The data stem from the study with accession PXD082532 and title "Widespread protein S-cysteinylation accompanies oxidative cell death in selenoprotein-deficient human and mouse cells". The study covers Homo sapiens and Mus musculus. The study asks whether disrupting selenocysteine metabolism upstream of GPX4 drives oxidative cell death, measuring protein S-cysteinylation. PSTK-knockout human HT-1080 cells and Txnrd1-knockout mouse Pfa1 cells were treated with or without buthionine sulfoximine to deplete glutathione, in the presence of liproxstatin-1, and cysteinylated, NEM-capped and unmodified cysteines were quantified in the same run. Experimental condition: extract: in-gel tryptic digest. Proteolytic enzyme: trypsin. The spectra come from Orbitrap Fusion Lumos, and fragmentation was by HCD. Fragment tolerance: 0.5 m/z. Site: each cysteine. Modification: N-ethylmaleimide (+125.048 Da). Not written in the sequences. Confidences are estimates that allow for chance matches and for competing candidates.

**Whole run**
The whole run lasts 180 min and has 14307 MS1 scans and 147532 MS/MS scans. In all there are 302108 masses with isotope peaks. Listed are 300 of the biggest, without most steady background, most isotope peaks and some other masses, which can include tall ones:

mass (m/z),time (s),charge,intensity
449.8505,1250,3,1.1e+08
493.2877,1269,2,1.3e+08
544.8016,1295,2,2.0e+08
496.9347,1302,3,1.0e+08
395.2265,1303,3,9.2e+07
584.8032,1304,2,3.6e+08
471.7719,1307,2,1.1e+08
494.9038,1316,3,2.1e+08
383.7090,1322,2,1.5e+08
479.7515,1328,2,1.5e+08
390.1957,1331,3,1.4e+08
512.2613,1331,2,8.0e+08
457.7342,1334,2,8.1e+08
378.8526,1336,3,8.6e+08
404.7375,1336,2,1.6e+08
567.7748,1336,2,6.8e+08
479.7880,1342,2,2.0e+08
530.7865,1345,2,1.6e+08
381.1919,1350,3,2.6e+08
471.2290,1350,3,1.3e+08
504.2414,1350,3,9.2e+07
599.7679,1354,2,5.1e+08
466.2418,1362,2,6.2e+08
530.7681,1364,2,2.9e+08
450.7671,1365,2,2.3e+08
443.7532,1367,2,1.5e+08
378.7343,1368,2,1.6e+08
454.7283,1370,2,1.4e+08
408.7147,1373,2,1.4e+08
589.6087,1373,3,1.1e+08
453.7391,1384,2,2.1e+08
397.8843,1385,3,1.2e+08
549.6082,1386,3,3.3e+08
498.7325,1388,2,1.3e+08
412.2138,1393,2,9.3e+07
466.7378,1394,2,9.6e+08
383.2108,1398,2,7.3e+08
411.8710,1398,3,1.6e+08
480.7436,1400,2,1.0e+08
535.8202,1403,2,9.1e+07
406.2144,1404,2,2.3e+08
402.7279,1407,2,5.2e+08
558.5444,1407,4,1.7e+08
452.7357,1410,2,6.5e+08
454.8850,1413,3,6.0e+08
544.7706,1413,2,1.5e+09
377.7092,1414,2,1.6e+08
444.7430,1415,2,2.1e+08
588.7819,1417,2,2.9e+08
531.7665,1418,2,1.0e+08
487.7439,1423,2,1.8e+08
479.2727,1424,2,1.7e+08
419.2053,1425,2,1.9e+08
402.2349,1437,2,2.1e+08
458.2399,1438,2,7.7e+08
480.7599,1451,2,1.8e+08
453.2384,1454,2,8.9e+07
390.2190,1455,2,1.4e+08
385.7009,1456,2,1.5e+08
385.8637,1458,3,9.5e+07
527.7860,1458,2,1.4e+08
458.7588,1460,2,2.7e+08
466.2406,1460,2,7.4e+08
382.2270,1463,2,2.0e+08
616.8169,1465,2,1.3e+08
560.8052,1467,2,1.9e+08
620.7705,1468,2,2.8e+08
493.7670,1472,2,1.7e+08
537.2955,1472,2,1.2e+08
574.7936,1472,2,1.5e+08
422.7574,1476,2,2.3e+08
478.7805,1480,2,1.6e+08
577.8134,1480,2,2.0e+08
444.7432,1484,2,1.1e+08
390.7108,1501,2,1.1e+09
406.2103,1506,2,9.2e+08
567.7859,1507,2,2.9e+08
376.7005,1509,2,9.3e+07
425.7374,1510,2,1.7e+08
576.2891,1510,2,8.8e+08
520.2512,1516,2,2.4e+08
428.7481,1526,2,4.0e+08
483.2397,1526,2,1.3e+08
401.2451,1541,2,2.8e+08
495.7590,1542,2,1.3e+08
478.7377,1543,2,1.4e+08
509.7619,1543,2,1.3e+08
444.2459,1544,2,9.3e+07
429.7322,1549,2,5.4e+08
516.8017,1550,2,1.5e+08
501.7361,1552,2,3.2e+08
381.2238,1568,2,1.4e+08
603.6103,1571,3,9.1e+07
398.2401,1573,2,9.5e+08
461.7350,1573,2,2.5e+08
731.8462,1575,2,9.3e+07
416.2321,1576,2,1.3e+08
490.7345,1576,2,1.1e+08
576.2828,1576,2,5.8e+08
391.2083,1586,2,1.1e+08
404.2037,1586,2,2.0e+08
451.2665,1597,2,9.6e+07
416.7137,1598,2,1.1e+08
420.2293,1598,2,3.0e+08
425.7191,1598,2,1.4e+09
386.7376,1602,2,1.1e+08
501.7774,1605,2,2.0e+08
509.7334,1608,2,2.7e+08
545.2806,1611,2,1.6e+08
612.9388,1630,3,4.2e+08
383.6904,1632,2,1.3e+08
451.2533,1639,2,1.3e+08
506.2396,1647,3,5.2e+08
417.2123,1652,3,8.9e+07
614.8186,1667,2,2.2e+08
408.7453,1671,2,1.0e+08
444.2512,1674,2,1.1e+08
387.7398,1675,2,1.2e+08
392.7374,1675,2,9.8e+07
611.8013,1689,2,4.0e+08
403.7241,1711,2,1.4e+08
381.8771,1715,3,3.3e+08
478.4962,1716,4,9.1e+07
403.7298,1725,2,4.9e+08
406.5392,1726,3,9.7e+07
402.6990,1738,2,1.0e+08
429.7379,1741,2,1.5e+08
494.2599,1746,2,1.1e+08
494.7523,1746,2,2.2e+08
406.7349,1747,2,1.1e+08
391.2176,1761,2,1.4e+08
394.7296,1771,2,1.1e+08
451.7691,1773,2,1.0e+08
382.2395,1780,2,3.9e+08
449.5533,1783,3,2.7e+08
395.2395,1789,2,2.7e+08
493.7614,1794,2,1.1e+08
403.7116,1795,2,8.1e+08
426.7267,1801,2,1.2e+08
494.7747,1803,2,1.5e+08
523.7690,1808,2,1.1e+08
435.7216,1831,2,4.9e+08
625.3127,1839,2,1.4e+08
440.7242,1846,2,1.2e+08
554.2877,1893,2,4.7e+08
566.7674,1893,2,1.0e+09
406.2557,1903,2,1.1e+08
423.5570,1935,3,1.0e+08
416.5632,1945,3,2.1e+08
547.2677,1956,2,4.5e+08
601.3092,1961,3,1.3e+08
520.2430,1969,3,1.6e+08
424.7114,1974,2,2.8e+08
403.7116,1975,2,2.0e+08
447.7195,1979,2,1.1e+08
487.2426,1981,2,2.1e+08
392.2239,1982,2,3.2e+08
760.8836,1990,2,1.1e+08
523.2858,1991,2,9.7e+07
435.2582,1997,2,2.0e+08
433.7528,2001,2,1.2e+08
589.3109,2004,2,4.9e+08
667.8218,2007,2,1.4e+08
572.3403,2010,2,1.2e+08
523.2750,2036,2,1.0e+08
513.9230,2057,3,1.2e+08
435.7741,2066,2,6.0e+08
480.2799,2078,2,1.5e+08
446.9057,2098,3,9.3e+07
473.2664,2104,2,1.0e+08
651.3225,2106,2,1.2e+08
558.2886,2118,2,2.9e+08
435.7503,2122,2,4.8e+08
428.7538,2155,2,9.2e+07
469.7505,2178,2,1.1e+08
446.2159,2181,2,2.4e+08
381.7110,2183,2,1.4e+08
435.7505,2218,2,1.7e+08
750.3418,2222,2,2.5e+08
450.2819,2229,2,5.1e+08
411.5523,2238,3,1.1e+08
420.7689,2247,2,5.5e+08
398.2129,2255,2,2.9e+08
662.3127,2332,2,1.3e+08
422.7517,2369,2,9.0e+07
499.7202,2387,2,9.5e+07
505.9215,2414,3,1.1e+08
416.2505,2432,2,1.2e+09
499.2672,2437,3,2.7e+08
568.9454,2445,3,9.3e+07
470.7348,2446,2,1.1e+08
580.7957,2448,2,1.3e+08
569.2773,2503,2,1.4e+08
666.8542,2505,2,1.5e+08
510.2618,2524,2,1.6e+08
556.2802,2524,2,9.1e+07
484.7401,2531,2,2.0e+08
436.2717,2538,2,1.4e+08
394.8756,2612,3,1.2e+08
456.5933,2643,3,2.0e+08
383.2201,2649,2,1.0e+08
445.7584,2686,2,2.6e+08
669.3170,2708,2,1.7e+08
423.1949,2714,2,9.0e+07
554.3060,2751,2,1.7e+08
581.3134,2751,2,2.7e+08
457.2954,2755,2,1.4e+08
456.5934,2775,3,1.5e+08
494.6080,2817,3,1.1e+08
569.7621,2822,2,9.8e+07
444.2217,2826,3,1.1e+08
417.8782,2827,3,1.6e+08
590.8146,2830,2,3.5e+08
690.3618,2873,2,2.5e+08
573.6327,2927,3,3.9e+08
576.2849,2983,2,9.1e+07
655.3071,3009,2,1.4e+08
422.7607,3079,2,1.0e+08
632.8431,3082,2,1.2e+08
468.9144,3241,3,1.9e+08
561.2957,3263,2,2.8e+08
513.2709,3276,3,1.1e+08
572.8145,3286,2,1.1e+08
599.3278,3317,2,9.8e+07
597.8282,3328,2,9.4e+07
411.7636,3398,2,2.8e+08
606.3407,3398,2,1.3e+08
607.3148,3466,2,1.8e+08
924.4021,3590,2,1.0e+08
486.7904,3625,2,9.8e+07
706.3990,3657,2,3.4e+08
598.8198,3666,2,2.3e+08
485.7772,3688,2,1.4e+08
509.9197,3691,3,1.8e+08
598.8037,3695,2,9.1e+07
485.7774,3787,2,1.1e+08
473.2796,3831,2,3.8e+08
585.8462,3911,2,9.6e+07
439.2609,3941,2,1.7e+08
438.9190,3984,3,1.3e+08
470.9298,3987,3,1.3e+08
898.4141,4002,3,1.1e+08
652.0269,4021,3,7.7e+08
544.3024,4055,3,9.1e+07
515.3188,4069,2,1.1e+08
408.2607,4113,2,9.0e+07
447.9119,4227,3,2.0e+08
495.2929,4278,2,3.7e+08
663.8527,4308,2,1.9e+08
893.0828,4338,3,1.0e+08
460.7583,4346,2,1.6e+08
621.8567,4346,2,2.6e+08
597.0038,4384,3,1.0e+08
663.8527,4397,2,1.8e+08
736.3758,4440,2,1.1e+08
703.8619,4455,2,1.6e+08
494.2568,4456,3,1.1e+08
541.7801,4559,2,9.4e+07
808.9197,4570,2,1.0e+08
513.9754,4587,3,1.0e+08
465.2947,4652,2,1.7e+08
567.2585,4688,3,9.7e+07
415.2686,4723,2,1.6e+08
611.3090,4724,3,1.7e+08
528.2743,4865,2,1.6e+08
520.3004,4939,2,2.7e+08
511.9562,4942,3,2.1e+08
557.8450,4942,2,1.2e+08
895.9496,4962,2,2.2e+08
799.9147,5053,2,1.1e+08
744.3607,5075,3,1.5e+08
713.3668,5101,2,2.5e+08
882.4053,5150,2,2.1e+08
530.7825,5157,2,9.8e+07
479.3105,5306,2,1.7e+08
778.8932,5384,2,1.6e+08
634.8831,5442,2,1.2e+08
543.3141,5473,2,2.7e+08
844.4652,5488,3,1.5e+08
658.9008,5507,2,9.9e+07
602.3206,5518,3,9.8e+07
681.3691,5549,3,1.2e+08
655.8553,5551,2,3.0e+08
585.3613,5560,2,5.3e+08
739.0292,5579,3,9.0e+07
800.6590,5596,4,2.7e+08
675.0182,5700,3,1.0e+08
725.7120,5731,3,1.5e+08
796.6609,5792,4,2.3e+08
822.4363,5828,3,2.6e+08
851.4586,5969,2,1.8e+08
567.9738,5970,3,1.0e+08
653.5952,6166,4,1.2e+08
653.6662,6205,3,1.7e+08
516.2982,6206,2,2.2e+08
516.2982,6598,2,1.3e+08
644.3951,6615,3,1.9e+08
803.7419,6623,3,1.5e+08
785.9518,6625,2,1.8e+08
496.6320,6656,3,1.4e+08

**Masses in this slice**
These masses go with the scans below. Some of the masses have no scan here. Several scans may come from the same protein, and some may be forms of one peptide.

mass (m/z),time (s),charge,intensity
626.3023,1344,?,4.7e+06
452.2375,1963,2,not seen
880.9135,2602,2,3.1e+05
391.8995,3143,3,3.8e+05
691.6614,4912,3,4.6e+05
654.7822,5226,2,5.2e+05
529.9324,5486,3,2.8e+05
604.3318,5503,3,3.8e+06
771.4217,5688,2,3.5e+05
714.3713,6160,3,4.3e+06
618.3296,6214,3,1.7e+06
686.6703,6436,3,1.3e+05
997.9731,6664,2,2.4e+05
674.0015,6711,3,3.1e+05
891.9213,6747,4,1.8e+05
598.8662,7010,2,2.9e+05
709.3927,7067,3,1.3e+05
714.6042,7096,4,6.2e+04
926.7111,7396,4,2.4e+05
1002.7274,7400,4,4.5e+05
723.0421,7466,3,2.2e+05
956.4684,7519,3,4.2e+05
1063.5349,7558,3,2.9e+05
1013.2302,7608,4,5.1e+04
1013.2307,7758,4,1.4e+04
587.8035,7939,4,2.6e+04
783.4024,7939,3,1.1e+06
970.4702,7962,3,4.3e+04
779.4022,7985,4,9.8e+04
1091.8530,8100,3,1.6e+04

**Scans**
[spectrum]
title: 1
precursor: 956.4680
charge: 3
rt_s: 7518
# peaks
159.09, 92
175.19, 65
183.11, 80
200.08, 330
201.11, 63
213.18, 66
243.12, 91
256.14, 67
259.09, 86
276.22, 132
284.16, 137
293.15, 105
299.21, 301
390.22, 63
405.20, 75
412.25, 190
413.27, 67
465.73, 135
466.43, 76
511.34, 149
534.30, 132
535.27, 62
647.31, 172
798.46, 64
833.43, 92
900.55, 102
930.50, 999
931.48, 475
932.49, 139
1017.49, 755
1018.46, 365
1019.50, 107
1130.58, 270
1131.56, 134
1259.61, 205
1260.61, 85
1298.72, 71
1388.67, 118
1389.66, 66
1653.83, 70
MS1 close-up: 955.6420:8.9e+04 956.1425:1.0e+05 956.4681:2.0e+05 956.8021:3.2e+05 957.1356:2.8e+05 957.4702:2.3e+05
Peptide call: AQVLVNQFWETYEELSPWIEETR, 99%
Matched peaks: y1 175.19 | y2 276.22 | y3 405.20 | y4 534.30 | y5 647.31 | y6 833.43 | y7 930.50 | y7++ 465.73 | y8 1017.49 | y9 1130.58 | y10 1259.61 | y11 1388.67 | b2 200.08 | b3 299.21 | b4 412.25 | b5 511.34 | b5++ 256.14 | b8 900.55 | b2-NH3 183.11 | b11-H2O 1298.72 | immonium W 159.09 | b4 M+1 413.27 | y4 M+1 535.27 | y7 M+1 931.48 | y8 M+1 1018.46 | y9 M+1 1131.56 | y10 M+1 1260.61

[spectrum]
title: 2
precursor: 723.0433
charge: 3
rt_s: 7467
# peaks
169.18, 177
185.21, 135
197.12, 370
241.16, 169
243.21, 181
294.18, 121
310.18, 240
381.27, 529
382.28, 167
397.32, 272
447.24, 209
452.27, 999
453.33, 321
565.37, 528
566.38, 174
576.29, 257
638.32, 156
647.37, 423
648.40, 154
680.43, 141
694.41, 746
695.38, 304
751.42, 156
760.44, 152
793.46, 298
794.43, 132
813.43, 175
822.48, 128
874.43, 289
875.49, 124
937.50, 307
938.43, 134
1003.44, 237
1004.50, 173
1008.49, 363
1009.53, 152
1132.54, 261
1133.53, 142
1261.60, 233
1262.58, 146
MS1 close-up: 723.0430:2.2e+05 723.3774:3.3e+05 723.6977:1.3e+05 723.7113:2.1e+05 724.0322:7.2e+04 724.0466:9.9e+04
Peptide call: [Delta:H(2)C(2)]-VAIAALEVLEEENLAENADK, 90%
Matched peaks: y4 447.24 | y5 576.29 | y7 760.44 | y8 874.43 | y9 1003.44 | y10 1132.54 | y11 1261.60 | b2 197.12 | b3 310.18 | b4 381.27 | b5 452.27 | b6 565.37 | b7 694.41 | b8 793.46 | b8++ 397.32 | b12-H2O++ 638.32 | a2 169.18 | y6 or b12++ 647.37 | b4 M+1 382.28 | b5 M+1 453.33 | b6 M+1 566.38 | b7 M+1 695.38 | b8 M+1 794.43 | y8 M+1 875.49 | y9 M+1 1004.50 | y10 M+1 1133.53 | y11 M+1 1262.58

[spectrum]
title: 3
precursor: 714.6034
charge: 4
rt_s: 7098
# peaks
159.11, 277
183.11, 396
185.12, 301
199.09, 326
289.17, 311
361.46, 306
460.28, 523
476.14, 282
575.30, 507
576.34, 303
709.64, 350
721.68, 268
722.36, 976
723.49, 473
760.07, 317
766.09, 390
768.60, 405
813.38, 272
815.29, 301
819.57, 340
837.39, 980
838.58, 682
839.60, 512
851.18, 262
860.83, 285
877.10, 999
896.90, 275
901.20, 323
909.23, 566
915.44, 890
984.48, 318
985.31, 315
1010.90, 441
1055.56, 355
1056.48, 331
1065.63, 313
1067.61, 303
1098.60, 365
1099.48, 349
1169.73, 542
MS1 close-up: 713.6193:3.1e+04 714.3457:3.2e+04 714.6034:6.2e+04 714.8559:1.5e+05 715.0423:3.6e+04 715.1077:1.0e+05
Peptide call: LNDALDRLEELKEFANFDFDVWR, 99%
Matched peaks: y3 460.28 | y4 575.30 | y5 722.36 | y6 837.39 | y7 984.48 | y8 1098.60 | y21+++ 877.10 | b18++ 1067.61 | b10 or y9 1169.73 | immonium W 159.11 | y6 M+1 838.58

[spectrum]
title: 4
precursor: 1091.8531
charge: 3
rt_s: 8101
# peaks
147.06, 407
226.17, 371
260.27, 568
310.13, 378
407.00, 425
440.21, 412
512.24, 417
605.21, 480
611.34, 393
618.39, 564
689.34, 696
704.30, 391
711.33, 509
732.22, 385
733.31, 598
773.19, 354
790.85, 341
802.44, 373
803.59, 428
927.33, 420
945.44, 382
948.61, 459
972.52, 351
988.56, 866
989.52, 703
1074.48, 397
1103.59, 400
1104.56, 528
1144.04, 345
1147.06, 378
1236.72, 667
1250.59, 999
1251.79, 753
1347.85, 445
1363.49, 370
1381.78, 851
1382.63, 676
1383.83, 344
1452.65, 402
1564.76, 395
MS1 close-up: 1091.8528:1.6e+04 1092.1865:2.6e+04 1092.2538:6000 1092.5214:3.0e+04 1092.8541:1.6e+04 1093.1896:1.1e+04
Peptide call: LEDAM[Oxidation]QAAVQYQDTLQAMFDWLDNTVIK, 90%
Matched peaks: y1 147.06 | y2 260.27 | y6 689.34 | y7 802.44 | y8 988.56 | y9 1103.59 | y10 1250.59 | y11 1381.78 | y12 1452.65 | b6 704.30 | b9 945.44 | b14++ 790.85 | b21++ or b11 1236.72 | y10 M+1 1251.79 | y11 M+1 1382.63

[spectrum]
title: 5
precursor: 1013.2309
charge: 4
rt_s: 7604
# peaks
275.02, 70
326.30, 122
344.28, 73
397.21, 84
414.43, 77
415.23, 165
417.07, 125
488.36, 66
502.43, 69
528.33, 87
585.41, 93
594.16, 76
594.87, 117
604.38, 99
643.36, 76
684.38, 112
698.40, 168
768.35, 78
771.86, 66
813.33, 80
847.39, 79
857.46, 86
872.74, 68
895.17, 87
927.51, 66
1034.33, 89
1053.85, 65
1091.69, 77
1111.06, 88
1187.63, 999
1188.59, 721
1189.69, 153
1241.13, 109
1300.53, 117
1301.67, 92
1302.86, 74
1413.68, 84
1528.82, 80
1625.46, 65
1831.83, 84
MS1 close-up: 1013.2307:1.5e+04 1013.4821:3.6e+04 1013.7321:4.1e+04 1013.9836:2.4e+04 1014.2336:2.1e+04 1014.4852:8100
Peptide call: [Acetyl]-TLSAISSSTDPTSYDGFGPFM[Oxidation]PGFDIIPYNDLPALER, 40%
Matched peaks: y3 417.07 | y4 488.36 | y5 585.41 | y6 698.40 | y8 927.51 | y10 1187.63 | y10++ 594.16 | y11 1300.53 | y12 1413.68 | y13 1528.82 | b3 344.28 | b4 415.23 | b5 528.33 | b16 1625.46 | b3-H2O 326.30 | b4-H2O 397.21 | b7-H2O 684.38 | y19++ or b21++ 1111.06 | y10 M+1 1188.59 | y11 M+1 1301.67

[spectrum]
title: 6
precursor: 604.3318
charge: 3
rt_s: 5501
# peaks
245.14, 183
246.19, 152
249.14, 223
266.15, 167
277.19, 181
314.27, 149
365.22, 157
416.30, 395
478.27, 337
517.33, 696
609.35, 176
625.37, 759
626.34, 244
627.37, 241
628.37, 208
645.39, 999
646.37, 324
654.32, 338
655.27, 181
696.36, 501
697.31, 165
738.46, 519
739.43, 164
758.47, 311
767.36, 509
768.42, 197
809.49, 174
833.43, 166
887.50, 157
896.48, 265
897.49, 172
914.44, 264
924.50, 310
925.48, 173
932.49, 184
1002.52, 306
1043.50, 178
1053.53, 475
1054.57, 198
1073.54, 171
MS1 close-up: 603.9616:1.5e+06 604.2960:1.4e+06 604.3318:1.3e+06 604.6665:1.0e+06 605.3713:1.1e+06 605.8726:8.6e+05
Peptide call: HQVLFIADEIQTGLAR, 99%
Matched peaks: y2 246.19 | y4 416.30 | y5 517.33 | y6 645.39 | y7 758.47 | y8 887.50 | y9 1002.52 | y10 1073.54 | b2 266.15 | b3 365.22 | b4 478.27 | b5 625.37 | b6 738.46 | b7 809.49 | b8 924.50 | b9 1053.53 | b2-NH3 249.14 | b5 M+1 626.34 | y6 M+1 646.37 | b6 M+1 739.43 | b8 M+1 925.48 | b9 M+1 1054.57

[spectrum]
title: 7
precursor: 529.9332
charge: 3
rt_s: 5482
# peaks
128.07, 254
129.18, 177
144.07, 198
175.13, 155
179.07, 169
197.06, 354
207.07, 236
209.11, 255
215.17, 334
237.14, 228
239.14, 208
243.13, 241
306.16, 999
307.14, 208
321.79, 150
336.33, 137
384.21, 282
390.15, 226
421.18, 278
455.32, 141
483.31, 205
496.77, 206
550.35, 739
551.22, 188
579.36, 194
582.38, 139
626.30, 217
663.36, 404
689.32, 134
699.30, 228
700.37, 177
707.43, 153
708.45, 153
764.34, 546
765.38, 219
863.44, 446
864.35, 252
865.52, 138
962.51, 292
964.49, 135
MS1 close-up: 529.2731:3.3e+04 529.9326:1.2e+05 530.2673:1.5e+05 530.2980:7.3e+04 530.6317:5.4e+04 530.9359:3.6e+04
Peptide call: [Acetyl]-EAFVHVVTLEDMR, 90%
Matched peaks: y1 175.13 | y2 306.16 | y3 421.18 | y5 663.36 | y6 764.34 | y7 863.44 | y8 962.51 | b2 243.13 | b3 390.15 | b5 626.30 | b12++ 707.43 | a1 144.07 | a2 215.17 | y9++ or y4 550.35 | y6 M+1 765.38 | y7 M+1 864.35

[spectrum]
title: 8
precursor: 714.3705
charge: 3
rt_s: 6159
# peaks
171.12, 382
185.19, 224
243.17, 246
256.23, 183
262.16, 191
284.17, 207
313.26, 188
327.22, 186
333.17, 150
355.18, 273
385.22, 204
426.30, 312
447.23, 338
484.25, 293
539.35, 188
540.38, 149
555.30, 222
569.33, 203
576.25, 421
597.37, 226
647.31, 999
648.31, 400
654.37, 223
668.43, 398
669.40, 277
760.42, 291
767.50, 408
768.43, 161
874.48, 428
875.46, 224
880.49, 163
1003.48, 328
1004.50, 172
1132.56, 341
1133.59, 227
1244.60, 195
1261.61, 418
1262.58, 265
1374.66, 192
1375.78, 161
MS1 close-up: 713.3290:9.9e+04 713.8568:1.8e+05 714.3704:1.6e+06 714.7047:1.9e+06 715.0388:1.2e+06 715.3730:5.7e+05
Compared with scan 2, this peptide measures about 26.02 Da lighter. The peaks in common include scan 2's y4, y5, y7, y8, y9, y10 and y11. Moved by the same mass: that scan's b2 to 171.12, b3 to 284.17, b4 to 355.18, b5 to 426.30, b6 to 539.35.
Peptide call: VAIAALEVLEEENLAENADK, 99%
Matched peaks: y2 262.16 | y3 333.17 | y4 447.23 | y5 576.25 | y6 647.31 | y7 760.42 | y8 874.48 | y9 1003.48 | y10 1132.56 | y11 1261.61 | y12 1374.66 | b2 171.12 | b3 284.17 | b4 355.18 | b5 426.30 | b6 539.35 | b7 668.43 | b8 767.50 | b9 880.49 | a3 256.23 | a4 327.22 | y6 M+1 648.31 | b8 M+1 768.43 | y8 M+1 875.46 | y9 M+1 1004.50 | y10 M+1 1133.59 | y11 M+1 1262.58 | y12 M+1 1375.78

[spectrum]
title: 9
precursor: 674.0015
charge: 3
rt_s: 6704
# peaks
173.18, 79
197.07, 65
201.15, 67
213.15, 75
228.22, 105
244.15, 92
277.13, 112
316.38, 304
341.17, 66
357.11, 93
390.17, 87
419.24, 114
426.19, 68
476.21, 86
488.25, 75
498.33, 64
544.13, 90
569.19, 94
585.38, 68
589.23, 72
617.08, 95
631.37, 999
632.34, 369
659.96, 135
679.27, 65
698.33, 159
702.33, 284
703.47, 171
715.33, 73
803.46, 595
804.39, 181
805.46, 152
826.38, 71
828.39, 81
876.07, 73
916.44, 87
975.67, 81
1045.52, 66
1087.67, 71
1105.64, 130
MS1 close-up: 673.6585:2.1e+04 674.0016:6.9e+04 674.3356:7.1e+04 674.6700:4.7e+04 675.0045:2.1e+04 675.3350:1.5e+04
Peptide call: GTSLENLIM[Oxidation]EITAPDSQGK, 99%
Matched peaks: y4 419.24 | y6 631.37 | y6++ 316.38 | y7 702.33 | y8 803.46 | y9 916.44 | y10 1045.52 | b5 488.25 | b7 715.33 | b8 828.39 | b9 975.67 | b12++ 659.96 | b3-H2O 228.22 | b4-H2O 341.17 | b6-NH3 585.38 | b7-NH3 698.33 | y6 M+1 632.34 | y7 M+1 703.47 | y8 M+1 804.39

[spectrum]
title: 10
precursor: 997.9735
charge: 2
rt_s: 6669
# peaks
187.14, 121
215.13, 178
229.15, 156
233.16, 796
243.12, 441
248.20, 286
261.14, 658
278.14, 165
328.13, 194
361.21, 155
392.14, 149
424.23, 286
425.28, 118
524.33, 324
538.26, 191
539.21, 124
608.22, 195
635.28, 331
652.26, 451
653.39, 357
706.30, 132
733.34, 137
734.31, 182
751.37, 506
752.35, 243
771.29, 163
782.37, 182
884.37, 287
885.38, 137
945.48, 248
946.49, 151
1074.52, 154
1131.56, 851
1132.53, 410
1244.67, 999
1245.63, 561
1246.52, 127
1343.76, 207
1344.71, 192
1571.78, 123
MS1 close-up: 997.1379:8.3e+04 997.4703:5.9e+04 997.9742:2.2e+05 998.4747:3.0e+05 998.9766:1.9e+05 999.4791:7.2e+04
Peptide call: [Acetyl]-AFYNNVLGEYEEYITK, 85%
Matched peaks: y2 248.20 | y3 361.21 | y4 524.33 | y5 653.39 | y6 782.37 | y7 945.48 | y8 1074.52 | y9 1131.56 | y10 1244.67 | y11 1343.76 | y13 1571.78 | b2 261.14 | b3 424.23 | b4 538.26 | b5 652.26 | b6 751.37 | b2-H2O 243.12 | b5-NH3 635.28 | b6-H2O 733.34 | b6-NH3 734.31 | a2 233.16 | b6 M+1 752.35 | y7 M+1 946.49 | y9 M+1 1132.53 | y10 M+1 1245.63 | y11 M+1 1344.71

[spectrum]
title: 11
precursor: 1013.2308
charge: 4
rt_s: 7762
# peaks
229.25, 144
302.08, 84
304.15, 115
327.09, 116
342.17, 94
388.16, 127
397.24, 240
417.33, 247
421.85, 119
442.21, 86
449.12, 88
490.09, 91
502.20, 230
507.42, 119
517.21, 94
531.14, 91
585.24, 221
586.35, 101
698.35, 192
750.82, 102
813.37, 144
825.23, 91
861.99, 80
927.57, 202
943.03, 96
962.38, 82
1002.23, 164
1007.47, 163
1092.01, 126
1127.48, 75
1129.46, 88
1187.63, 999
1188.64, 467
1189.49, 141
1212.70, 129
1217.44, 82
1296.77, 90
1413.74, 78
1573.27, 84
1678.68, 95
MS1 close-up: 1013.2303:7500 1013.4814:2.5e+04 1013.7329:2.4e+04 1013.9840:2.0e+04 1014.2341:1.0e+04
Peptide call: [Acetyl]-TLSAISSSTDPTSYDGFGPFM[Oxidation]PGFDIIPYNDLPALER, 30%
Matched peaks: y2 304.15 | y3 417.33 | y5 585.24 | y6 698.35 | y7 813.37 | y8 927.57 | y10 1187.63 | y12 1413.74 | b4-H2O 397.24 | a2 229.25 | y5 M+1 586.35 | y10 M+1 1188.64

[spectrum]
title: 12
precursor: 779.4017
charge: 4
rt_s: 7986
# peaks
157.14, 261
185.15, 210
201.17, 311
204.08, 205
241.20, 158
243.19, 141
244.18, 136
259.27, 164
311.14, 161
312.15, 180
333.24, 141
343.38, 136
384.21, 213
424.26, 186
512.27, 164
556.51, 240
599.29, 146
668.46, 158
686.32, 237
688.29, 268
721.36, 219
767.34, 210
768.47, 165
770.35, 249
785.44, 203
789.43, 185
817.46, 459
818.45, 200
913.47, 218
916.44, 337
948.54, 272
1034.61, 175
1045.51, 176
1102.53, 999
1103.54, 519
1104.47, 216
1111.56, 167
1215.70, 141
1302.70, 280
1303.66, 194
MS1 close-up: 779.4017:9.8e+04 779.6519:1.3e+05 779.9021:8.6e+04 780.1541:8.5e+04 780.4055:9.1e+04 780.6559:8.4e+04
Peptide call: AIAQSQSVQESLESLLQSIGEVEQNLEGK, 99%
Matched peaks: y2 204.08 | y3 333.24 | y6 688.29 | y7 817.46 | y8 916.44 | y9 1045.51 | y10 1102.53 | y11 1215.70 | y12 1302.70 | b2 185.15 | b4 384.21 | b6 599.29 | b7 686.32 | b8 785.44 | b9 913.47 | b8-H2O 767.34 | b11-H2O 1111.56 | a2 157.14 | y7 M+1 818.45 | y10 M+1 1103.54 | y12 M+1 1303.66

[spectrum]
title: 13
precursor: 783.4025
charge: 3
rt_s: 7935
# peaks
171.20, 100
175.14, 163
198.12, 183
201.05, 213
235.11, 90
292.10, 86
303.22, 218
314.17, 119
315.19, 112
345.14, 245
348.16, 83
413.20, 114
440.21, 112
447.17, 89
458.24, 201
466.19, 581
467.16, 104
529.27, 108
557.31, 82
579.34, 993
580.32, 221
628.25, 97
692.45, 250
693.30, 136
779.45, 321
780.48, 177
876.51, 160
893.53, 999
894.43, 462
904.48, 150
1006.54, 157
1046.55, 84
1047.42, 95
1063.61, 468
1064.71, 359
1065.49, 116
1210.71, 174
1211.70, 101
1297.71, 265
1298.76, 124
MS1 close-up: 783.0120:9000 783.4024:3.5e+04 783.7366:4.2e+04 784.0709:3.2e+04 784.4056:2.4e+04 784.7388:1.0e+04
Peptide call: GSAEIVAEFFSFGINSILYQR, 99%
Matched peaks: y1 175.14 | y2 303.22 | y3 466.19 | y4 579.34 | y5 692.45 | y6 779.45 | y7 893.53 | y7++ 447.17 | y8 1006.54 | y9 1063.61 | y10 1210.71 | y11 1297.71 | b4 345.14 | b5 458.24 | b6 557.31 | b7 628.25 | b9 904.48 | y9-NH3 1046.55 | b3-H2O 198.12 | b5-H2O 440.21 | a6 529.27 | y3 M+1 467.16 | y4 M+1 580.32 | y5 M+1 693.30 | y6 M+1 780.48 | y7 M+1 894.43 | y9 M+1 1064.71 | y10 M+1 1211.70 | y11 M+1 1298.76

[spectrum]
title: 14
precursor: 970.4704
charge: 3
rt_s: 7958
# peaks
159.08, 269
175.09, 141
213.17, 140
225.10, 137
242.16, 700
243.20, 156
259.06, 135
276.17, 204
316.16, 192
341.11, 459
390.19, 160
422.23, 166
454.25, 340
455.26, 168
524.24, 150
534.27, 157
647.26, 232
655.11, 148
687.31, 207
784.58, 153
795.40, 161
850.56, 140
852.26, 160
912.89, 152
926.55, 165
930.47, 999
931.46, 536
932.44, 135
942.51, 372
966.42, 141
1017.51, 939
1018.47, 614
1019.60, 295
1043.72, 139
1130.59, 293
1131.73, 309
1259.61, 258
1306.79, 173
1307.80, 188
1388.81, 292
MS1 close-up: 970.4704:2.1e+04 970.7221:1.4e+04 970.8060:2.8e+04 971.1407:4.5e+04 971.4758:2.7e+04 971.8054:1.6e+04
Relative to scan 1, this peptide measures about 42.01 Da heavier. Recurring here: that scan's y2, y4, y5, y7, y8, y9, y10 and y11. Moved by the same mass: scan 1's b2 to 242.16, b3 to 341.11, b4 to 454.25, b8 to 942.51.
Peptide call: [Acetyl]-AQVLVNQFWETYEELSPWIEETR, 75%
Matched peaks: y1 175.09 | y2 276.17 | y4 534.27 | y5 647.26 | y7 930.47 | y8 1017.51 | y9 1130.59 | y10 1259.61 | y11 1388.81 | b2 242.16 | b3 341.11 | b4 454.25 | b7 795.40 | b8 942.51 | b18++ 1131.73 | b2-NH3 225.10 | immonium W 159.08 | y7 M+1 931.46 | y8 M+1 1018.47

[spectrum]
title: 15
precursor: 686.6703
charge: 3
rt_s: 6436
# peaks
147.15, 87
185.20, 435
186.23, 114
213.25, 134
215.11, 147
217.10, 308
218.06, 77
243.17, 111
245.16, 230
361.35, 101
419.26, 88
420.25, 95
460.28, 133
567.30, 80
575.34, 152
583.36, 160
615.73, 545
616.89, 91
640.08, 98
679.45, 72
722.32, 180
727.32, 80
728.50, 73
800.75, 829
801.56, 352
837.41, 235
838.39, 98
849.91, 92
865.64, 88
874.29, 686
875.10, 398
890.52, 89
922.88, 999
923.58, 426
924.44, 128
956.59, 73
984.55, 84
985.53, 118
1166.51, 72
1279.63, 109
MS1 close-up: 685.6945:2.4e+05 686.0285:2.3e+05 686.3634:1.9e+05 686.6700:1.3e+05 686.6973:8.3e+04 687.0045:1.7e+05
Compared with scan 3, this peptide measures about 797.40 Da lighter. The peaks in common include that scan's y3, y4, y5, y6 and y7.
Peptide call: LEELKEFANFDFDVWR, 90%
Matched peaks: y2 361.35 | y3 460.28 | y4 575.34 | y5 722.32 | y6 837.41 | y6++ 419.26 | y7 984.55 | b2 243.17 | a2 215.11 | y6 M+1 838.39

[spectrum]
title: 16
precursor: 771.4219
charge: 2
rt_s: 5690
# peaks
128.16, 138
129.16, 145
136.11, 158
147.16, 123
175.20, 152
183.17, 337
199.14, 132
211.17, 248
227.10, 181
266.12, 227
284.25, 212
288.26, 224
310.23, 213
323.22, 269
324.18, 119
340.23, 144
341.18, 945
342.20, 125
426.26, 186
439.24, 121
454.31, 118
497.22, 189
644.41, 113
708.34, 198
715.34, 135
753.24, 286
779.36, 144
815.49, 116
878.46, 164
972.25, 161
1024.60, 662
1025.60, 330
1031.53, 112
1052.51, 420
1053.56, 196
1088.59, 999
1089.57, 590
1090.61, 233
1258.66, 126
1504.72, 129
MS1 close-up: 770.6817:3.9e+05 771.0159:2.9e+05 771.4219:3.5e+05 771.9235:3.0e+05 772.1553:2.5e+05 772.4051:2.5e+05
Peptide call: [Acetyl]-LQGLPIVAGTM[Oxidation]DIR, 80%
Matched peaks: y1 175.20 | y2 288.26 | y6 708.34 | y7 779.36 | y8 878.46 | y10 1088.59 | y12 1258.66 | b2 284.25 | b3 341.18 | b4 454.31 | b2-H2O 266.12 | b3-H2O 323.22 | a1 128.16 | a4 426.26 | y10 M+1 1089.57

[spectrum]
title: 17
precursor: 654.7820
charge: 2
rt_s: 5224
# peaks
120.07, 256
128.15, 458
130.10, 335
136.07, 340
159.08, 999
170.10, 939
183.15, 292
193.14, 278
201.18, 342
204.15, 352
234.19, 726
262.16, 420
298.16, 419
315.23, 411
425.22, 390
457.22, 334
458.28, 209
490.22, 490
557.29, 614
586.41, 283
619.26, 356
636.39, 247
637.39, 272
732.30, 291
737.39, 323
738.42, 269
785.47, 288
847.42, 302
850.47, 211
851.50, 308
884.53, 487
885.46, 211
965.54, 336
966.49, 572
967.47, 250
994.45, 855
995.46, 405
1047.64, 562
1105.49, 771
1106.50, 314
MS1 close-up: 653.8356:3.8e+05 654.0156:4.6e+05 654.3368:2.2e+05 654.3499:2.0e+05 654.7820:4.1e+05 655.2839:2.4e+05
Peptide call: WQFDIECDK, 99%
Matched peaks: y2 262.16 | y3 490.22 | y4 619.26 | y5 732.30 | y6 847.42 | y7 994.45 | b2 315.23 | b2-NH3 298.16 | immonium F 120.07 | y7 M+1 995.46

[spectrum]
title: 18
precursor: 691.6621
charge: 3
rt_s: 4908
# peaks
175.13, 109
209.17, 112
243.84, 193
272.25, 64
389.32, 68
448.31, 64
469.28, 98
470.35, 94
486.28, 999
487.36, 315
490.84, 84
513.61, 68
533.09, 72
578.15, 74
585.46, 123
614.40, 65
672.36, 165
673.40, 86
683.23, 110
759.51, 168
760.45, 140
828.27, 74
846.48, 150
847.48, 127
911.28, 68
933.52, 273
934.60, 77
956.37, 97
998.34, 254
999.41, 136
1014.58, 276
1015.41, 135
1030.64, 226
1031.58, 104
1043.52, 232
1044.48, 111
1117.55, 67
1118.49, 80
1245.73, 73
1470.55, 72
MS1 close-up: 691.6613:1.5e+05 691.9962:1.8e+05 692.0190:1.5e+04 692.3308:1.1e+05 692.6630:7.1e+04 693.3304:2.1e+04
Peptide call: CDSFLHQSPSSSSVPTLR, 99%
Matched peaks: y1 175.13 | y3 389.32 | y4 486.28 | y4++ 243.84 | y5 585.46 | y6 672.36 | y7 759.51 | y8 846.48 | y9 933.52 | y10 1030.64 | y11 1117.55 | y12 1245.73 | b4 578.15 | b6 828.27 | b7 956.37 | b8 1043.52 | y4-NH3 469.28 | b13-H2O 1470.55 | y4 M+1 487.36 | y6 M+1 673.40 | y9 M+1 934.60 | y10 M+1 1031.58 | b8 M+1 1044.48

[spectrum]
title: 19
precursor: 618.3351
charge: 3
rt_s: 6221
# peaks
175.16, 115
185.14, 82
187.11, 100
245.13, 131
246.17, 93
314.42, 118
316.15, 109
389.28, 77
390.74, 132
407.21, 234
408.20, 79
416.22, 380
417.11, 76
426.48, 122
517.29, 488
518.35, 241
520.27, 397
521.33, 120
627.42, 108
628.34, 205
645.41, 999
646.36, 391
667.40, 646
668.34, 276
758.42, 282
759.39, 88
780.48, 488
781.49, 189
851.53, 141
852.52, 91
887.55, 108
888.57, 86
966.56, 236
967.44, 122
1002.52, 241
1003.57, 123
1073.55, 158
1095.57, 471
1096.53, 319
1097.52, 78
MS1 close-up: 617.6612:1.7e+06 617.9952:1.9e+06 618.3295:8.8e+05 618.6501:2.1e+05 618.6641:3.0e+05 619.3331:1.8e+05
Compared with scan 6, the neutral mass is about 42.01 Da heavier. Recurring here: scan 6's y2, y4, y5, y6, y7, y8, y9 and y10. Moved by the same mass: that scan's b3 to 407.21, b4 to 520.27, b6 to 780.48, b7 to 851.53, b8 to 966.56.
Peptide call: [Acetyl]-HQVLFIADEIQTGLAR, 85%
Matched peaks: y1 175.16 | y2 246.17 | y4 416.22 | y5 517.29 | y6 645.41 | y7 758.42 | y8 887.55 | y9 1002.52 | y10 1073.55 | b3 407.21 | b4 520.27 | b6 780.48 | b6++ 390.74 | b7 851.53 | b7++ 426.48 | b8 966.56 | b9 1095.57 | y6-H2O 627.42 | y6-NH3 628.34 | b3-H2O 389.28 | b5 or y12++ 667.40 | b3 M+1 408.20 | y4 M+1 417.11 | b4 M+1 521.33 | y6 M+1 646.36 | y7 M+1 759.39 | b6 M+1 781.49 | b7 M+1 852.52 | b8 M+1 967.44 | y9 M+1 1003.57 | b9 M+1 1096.53

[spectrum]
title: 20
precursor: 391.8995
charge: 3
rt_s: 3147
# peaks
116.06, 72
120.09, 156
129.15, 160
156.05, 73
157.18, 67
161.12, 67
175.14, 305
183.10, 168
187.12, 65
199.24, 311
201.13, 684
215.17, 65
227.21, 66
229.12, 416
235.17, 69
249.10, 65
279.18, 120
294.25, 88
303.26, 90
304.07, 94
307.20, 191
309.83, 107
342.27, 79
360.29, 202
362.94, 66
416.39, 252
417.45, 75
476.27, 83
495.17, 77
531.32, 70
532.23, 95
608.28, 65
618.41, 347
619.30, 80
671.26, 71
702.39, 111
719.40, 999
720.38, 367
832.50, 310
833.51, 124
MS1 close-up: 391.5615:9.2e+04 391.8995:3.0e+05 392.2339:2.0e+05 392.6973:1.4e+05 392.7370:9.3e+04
Peptide call: LDLITSDLKR, 99%
Matched peaks: y1 175.14 | y2 303.26 | y3 416.39 | y4 531.32 | y5 618.41 | y5++ 309.83 | y6 719.40 | y6++ 360.29 | y7 832.50 | b2 229.12 | b3 342.27 | y6-NH3 702.39 | a2 201.13 | y3 M+1 417.45 | y5 M+1 619.30 | y6 M+1 720.38 | y7 M+1 833.51

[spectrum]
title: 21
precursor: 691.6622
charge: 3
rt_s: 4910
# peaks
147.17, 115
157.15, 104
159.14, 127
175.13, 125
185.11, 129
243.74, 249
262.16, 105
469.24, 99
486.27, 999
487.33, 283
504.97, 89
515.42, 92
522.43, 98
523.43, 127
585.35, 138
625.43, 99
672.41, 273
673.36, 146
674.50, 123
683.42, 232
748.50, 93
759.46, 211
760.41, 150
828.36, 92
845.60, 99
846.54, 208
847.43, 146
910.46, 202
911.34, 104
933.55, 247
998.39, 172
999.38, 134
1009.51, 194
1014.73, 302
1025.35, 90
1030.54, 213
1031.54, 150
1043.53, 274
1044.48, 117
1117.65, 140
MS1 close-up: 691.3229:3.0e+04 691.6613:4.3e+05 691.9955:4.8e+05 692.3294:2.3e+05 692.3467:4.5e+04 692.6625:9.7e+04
Same precursor as scan 18 and at about the same time. Shared peaks include scan 18's y4++, y5, y6, y7, y8, y9, y10 and y11.
Peptide call: CDSFLHQSPSSSSVPTLR, 99%
Matched peaks: y1 175.13 | y4 486.27 | y4++ 243.74 | y5 585.35 | y6 672.41 | y7 759.46 | y8 846.54 | y9 933.55 | y10 1030.54 | y11 1117.65 | y14++ 748.50 | b6 828.36 | b8 1043.53 | b8++ 522.43 | y1-H2O 157.15 | y4-NH3 469.24 | b8-H2O 1025.35 | y4 M+1 487.33 | y6 M+1 673.36 | y8 M+1 847.43 | y10 M+1 1031.54 | b8 M+1 1044.48

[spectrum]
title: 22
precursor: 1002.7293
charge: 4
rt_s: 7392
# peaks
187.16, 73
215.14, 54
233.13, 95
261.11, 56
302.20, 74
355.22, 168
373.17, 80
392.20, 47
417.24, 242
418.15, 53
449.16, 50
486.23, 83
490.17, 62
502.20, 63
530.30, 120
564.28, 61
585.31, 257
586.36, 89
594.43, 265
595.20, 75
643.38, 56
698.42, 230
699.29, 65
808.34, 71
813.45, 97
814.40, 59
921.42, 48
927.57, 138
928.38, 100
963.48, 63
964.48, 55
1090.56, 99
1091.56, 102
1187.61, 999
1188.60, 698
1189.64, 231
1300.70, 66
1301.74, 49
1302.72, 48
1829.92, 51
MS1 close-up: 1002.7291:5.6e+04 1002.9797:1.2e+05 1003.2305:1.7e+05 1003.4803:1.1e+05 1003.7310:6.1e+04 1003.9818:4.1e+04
Peptide call: TLSAISSSTDPTSYDGFGPFM[Oxidation]PGFDIIPYNDLPALER, 90%
Matched peaks: y3 417.24 | y5 585.31 | y6 698.42 | y7 813.45 | y8 927.57 | y9 1090.56 | y10 1187.61 | y10++ 594.43 | y11 1300.70 | y16 1829.92 | b2 215.14 | b3 302.20 | b4 373.17 | b5 486.23 | b10 963.48 | b4-H2O 355.22 | a2 187.16 | y3 M+1 418.15 | y5 M+1 586.36 | y6 M+1 699.29 | y7 M+1 814.40 | y8 M+1 928.38 | y10 M+1 1188.60 | y11 M+1 1301.74

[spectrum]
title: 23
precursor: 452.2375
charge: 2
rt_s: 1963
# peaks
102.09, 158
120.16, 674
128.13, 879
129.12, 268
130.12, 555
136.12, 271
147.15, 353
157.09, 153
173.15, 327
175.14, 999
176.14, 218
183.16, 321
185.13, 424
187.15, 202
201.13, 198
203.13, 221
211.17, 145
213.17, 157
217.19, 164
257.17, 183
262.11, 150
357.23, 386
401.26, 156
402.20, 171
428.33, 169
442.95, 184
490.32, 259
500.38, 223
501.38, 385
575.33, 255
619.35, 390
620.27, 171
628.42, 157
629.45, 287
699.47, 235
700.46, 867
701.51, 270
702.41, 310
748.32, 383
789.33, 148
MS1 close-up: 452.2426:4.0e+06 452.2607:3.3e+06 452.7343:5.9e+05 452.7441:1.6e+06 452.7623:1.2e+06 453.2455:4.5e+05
Peptide call: no reliable match

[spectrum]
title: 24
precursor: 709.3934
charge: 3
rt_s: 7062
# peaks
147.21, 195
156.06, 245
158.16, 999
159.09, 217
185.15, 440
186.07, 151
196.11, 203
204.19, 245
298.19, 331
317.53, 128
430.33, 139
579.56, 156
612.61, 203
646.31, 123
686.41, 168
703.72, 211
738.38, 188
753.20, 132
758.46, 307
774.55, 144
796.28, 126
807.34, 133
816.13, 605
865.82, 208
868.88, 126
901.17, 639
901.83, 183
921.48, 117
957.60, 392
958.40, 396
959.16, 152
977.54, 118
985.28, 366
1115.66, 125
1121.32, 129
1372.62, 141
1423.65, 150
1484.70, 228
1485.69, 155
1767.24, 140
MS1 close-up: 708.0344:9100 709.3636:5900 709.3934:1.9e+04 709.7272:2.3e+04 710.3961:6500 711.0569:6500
Peptide call: [Delta:H(2)C(2)]-WLAVDYENVRPDIVLLGK, 85%
Matched peaks: y1 147.21 | y2 204.19 | y3 317.53 | y4 430.33 | y11++ 612.61 | y13++ 758.46 | y14++ 816.13 | y15++ 865.82 | y16++ 901.17 | y17++ 957.60 | b6 774.55 | b12 1484.70 | a1 185.15 | a2 298.19 | precursor-H2O+++ 703.72 | b12 M+1 1485.69

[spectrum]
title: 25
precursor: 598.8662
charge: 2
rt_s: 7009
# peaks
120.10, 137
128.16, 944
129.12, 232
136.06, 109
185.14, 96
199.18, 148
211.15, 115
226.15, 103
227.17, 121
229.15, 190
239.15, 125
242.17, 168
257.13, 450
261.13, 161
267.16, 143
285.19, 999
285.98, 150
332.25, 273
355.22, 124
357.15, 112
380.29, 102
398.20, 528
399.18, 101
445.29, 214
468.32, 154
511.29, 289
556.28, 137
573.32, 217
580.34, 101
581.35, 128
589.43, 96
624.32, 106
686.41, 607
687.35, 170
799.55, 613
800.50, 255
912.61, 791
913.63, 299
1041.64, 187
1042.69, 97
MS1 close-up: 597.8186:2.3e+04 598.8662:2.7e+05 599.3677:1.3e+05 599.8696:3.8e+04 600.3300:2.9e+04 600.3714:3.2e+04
Peptide call: [Acetyl]-LELLLQIANK, 80%
Matched peaks: y2 261.13 | y3 332.25 | y4 445.29 | y5 573.32 | y6 686.41 | y7 799.55 | y8 912.61 | y9 1041.64 | b2 285.19 | b3 398.20 | b4 511.29 | b5 624.32 | y5-NH3 556.28 | b2-H2O 267.16 | b3-H2O 380.29 | a1 128.16 | a2 257.13 | b3 M+1 399.18 | y6 M+1 687.35 | y7 M+1 800.50 | y8 M+1 913.63 | y9 M+1 1042.69

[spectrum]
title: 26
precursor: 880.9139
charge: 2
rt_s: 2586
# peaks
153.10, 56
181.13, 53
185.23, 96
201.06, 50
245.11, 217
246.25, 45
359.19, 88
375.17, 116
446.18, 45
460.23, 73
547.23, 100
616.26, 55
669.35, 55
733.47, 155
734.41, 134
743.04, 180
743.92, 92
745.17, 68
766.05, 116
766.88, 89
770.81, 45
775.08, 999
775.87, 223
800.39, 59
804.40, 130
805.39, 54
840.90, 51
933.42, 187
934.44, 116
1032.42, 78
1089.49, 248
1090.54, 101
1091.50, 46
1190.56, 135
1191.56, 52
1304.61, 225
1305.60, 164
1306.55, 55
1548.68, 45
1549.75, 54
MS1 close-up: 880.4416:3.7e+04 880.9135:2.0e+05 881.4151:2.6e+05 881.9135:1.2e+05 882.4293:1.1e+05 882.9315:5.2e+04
Peptide call: VLPM[Oxidation]NTGVEAGETACK, 99%
Matched peaks: y2 375.17 | y3 446.18 | y4 547.23 | y6 733.47 | y7 804.40 | y8 933.42 | y9 1032.42 | y10 1089.49 | y11 1190.56 | y12 1304.61 | y14 1548.68 | y14++ 775.08 | y14-H2O++ 766.05 | a2 185.23 | a8 800.39 | y7 M+1 805.39 | y8 M+1 934.44 | y10 M+1 1090.54 | y11 M+1 1191.56 | y12 M+1 1305.60 | y14 M+1 1549.75

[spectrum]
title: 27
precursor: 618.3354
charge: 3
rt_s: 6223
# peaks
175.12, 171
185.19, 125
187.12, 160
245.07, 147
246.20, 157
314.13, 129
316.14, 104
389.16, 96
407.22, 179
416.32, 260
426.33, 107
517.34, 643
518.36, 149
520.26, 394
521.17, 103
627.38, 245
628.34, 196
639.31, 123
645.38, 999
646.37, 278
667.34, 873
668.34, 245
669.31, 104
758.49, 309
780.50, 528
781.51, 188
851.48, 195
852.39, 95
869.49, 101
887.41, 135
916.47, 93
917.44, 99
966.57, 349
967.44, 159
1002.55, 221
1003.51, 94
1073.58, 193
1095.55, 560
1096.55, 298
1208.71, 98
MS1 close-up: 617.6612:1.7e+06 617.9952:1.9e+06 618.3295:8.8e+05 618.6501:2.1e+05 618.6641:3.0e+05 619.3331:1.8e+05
Same precursor as scan 19 and at about the same time. Recurring here: that scan's y2, y4, y5, y6, y7, y8, y9 and y10.
Peptide call: [Acetyl]-HQVLFIADEIQTGLAR, 85%
Matched peaks: y1 175.12 | y2 246.20 | y4 416.32 | y5 517.34 | y6 645.38 | y7 758.49 | y8 887.41 | y9 1002.55 | y10 1073.58 | b3 407.22 | b4 520.26 | b6 780.50 | b7 851.48 | b7++ 426.33 | b8 966.57 | b9 1095.55 | b10 1208.71 | y6-H2O 627.38 | y8-H2O 869.49 | b3-H2O 389.16 | b5 or y12++ 667.34 | y5 M+1 518.36 | b4 M+1 521.17 | y6 M+1 646.37 | b6 M+1 781.51 | b7 M+1 852.39 | b8 M+1 967.44 | y9 M+1 1003.51 | b9 M+1 1096.55

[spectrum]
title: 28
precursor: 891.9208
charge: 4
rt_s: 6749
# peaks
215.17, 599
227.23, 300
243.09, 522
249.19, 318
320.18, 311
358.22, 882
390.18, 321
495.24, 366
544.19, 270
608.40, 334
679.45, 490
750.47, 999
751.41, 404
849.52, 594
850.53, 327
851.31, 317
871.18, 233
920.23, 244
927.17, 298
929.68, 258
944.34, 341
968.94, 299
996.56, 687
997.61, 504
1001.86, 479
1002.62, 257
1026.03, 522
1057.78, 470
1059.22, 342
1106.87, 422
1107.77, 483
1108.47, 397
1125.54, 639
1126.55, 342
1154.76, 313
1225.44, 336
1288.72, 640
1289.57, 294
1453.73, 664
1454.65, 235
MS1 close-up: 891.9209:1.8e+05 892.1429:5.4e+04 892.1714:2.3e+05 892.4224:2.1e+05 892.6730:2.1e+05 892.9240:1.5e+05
Peptide call: LEM[Oxidation]TAVADIFDRDGDGYIDYYEFVAALHPNK, 99%
Matched peaks: y3 358.22 | y4 495.24 | y5 608.40 | y6 679.45 | y7 750.47 | y8 849.52 | y9 996.56 | y10 1125.54 | y11 1288.72 | y25+++ 968.94 | y26+++ 1001.86 | y28+++ 1059.22 | y29+++ 1108.47 | b2 243.09 | b3 390.18 | b19++ 1057.78 | b5-H2O 544.19 | a2 215.17 | y7 M+1 751.41 | y8 M+1 850.53 | y9 M+1 997.61 | y10 M+1 1126.55 | y11 M+1 1289.57

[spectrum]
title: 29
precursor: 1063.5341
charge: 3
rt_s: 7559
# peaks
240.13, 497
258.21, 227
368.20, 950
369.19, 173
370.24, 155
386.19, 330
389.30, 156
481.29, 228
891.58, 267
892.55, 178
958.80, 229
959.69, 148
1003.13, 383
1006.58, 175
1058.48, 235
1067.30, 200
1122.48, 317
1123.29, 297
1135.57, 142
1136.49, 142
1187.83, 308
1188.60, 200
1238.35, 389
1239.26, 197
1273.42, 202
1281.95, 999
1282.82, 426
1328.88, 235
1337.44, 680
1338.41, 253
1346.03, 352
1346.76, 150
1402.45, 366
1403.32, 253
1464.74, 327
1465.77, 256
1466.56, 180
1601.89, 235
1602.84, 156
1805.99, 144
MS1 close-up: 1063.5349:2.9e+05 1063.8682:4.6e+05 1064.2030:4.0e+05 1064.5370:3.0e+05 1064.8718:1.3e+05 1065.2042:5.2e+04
Peptide call: EQQLQSTLQQAQGFHSEIEDFLLELTR, 99%
Matched peaks: y3 389.30 | y7 891.58 | y8 1006.58 | y9 1135.57 | y12 1464.74 | y13 1601.89 | y15 1805.99 | y17++ 1003.13 | y18++ 1067.30 | y20++ 1187.83 | y21++ 1238.35 | y22++ 1281.95 | y23++ 1346.03 | y24++ 1402.45 | b3 386.19 | b2-H2O 240.13 | b3-H2O 368.20 | b4-H2O 481.29 | b2 or y2-H2O 258.21 | y7 M+1 892.55 | y12 M+1 1465.77 | y13 M+1 1602.84

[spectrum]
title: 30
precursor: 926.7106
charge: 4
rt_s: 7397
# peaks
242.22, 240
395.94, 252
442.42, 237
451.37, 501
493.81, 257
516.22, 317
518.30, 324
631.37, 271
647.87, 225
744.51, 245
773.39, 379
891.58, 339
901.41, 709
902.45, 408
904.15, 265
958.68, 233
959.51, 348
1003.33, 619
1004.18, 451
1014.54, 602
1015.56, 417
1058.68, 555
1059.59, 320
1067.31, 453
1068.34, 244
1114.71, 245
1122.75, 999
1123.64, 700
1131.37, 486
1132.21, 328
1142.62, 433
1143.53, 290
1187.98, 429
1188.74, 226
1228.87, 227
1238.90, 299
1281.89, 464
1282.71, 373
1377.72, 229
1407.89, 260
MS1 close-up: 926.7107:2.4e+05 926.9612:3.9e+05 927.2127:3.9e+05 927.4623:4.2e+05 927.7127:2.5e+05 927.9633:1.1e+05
Compared with scan 29, the neutral mass is about 515.23 Da heavier. Recurring here: scan 29's y7, y17++, y18++, y20++ and y22++. Shifted by that mass: that scan's b3 to 901.41 (b7 here).
Peptide call: TEEREQQLQSTLQQAQGFHSEIEDFLLELTR, 99%
Matched peaks: y4 518.30 | y5 631.37 | y6 744.51 | y7 891.58 | y11 1377.72 | y17++ 1003.33 | y18++ 1067.31 | y19++ 1131.37 | y20++ 1187.98 | y22++ 1281.89 | b4 516.22 | b6 773.39 | b7 901.41 | b7++ 451.37 | b8 1014.54 | b9 1142.62 | b21++ 1228.87 | y16-H2O++ 958.68 | b7-H2O++ 442.42 | b7 M+1 902.45 | b8 M+1 1015.56 | b9 M+1 1143.53

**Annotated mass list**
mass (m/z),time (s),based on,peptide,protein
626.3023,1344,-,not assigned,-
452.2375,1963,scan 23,not assigned,-
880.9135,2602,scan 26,VLPM[Oxidation]NTGVEAGETACK,OAT
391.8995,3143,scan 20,LDLITSDLKR,MACF1
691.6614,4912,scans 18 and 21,CDSFLHQSPSSSSVPTLR,MACF1
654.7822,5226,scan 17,WQFDIECDK,MAD2L1
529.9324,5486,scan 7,[Acetyl]-EAFVHVVTLEDMR,RBM12
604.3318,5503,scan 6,HQVLFIADEIQTGLAR,OAT
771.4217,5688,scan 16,[Acetyl]-LQGLPIVAGTM[Oxidation]DIR (uncertain),"RBM12, if the peptide is right"
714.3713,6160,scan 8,VAIAALEVLEEENLAENADK,OAT
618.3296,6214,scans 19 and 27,[Acetyl]-HQVLFIADEIQTGLAR,OAT
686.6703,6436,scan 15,LEELKEFANFDFDVWR,MACF1
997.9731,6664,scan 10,[Acetyl]-AFYNNVLGEYEEYITK,OAT
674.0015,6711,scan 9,GTSLENLIM[Oxidation]EITAPDSQGK,MACF1
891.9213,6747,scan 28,LEM[Oxidation]TAVADIFDRDGDGYIDYYEFVAALHPNK,MACF1
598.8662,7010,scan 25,[Acetyl]-LELLLQIANK (uncertain),"MACF1, if the peptide is right"
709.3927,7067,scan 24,[Delta:H(2)C(2)]-WLAVDYENVRPDIVLLGK,OAT
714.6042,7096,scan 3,LNDALDRLEELKEFANFDFDVWR,MACF1
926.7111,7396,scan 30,TEEREQQLQSTLQQAQGFHSEIEDFLLELTR,MACF1
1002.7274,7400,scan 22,TLSAISSSTDPTSYDGFGPFM[Oxidation]PGFDIIPYNDLPALER,OAT
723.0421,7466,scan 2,[Delta:H(2)C(2)]-VAIAALEVLEEENLAENADK,OAT
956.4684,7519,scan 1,AQVLVNQFWETYEELSPWIEETR,MACF1
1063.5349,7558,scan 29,EQQLQSTLQQAQGFHSEIEDFLLELTR,MACF1
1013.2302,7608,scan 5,[Acetyl]-TLSAISSSTDPTSYDGFGPFM[Oxidation]PGFDIIPYNDLPALER (only a guess),"OAT, if the peptide is right"
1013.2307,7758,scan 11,[Acetyl]-TLSAISSSTDPTSYDGFGPFM[Oxidation]PGFDIIPYNDLPALER (only a guess),"OAT, if the peptide is right"
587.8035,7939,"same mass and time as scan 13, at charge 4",GSAEIVAEFFSFGINSILYQR,MAD2L1
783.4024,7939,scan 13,GSAEIVAEFFSFGINSILYQR,MAD2L1
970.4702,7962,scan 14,[Acetyl]-AQVLVNQFWETYEELSPWIEETR (uncertain),"MACF1, if the peptide is right"
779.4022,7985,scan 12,AIAQSQSVQESLESLLQSIGEVEQNLEGK,MACF1
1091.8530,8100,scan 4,LEDAM[Oxidation]QAAVQYQDTLQAMFDWLDNTVIK,MACF1

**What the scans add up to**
- Scans 1, 3, 4, 9, 12, 15, 18, 20, 21, 28, 29 and 30: 11 peptides of Microtubule-actin cross-linking factor 1, isoforms 1/2/3/4/5 (MACF1, Q9UPN3, Homo sapiens). These scans cover residues 1115-1132, 2568-2577, 4110-4138, 4390-4408, 5778-5800, 6108-6135, 6320-6350, 7010-7032 and 7080-7110 of its 7388 residues. Scans 14 and 25 may belong here too.
- Scans 2, 6, 8, 10, 19, 22, 24, 26 and 27: 6 peptides of Ornithine aminotransferase, mitochondrial (OAT, P04181, Homo sapiens). These scans cover residues 114-129, 136-151, 181-217, 256-271, 275-292 and 332-351 of its 439 residues. Scans 5 and 11 may belong here too.
- Scans 13 and 17: 2 peptides of Mitotic spindle assembly checkpoint protein MAD2A (MAD2L1, Q13257, Homo sapiens). These scans cover residues 15-35 and 100-108 of its 205 residues.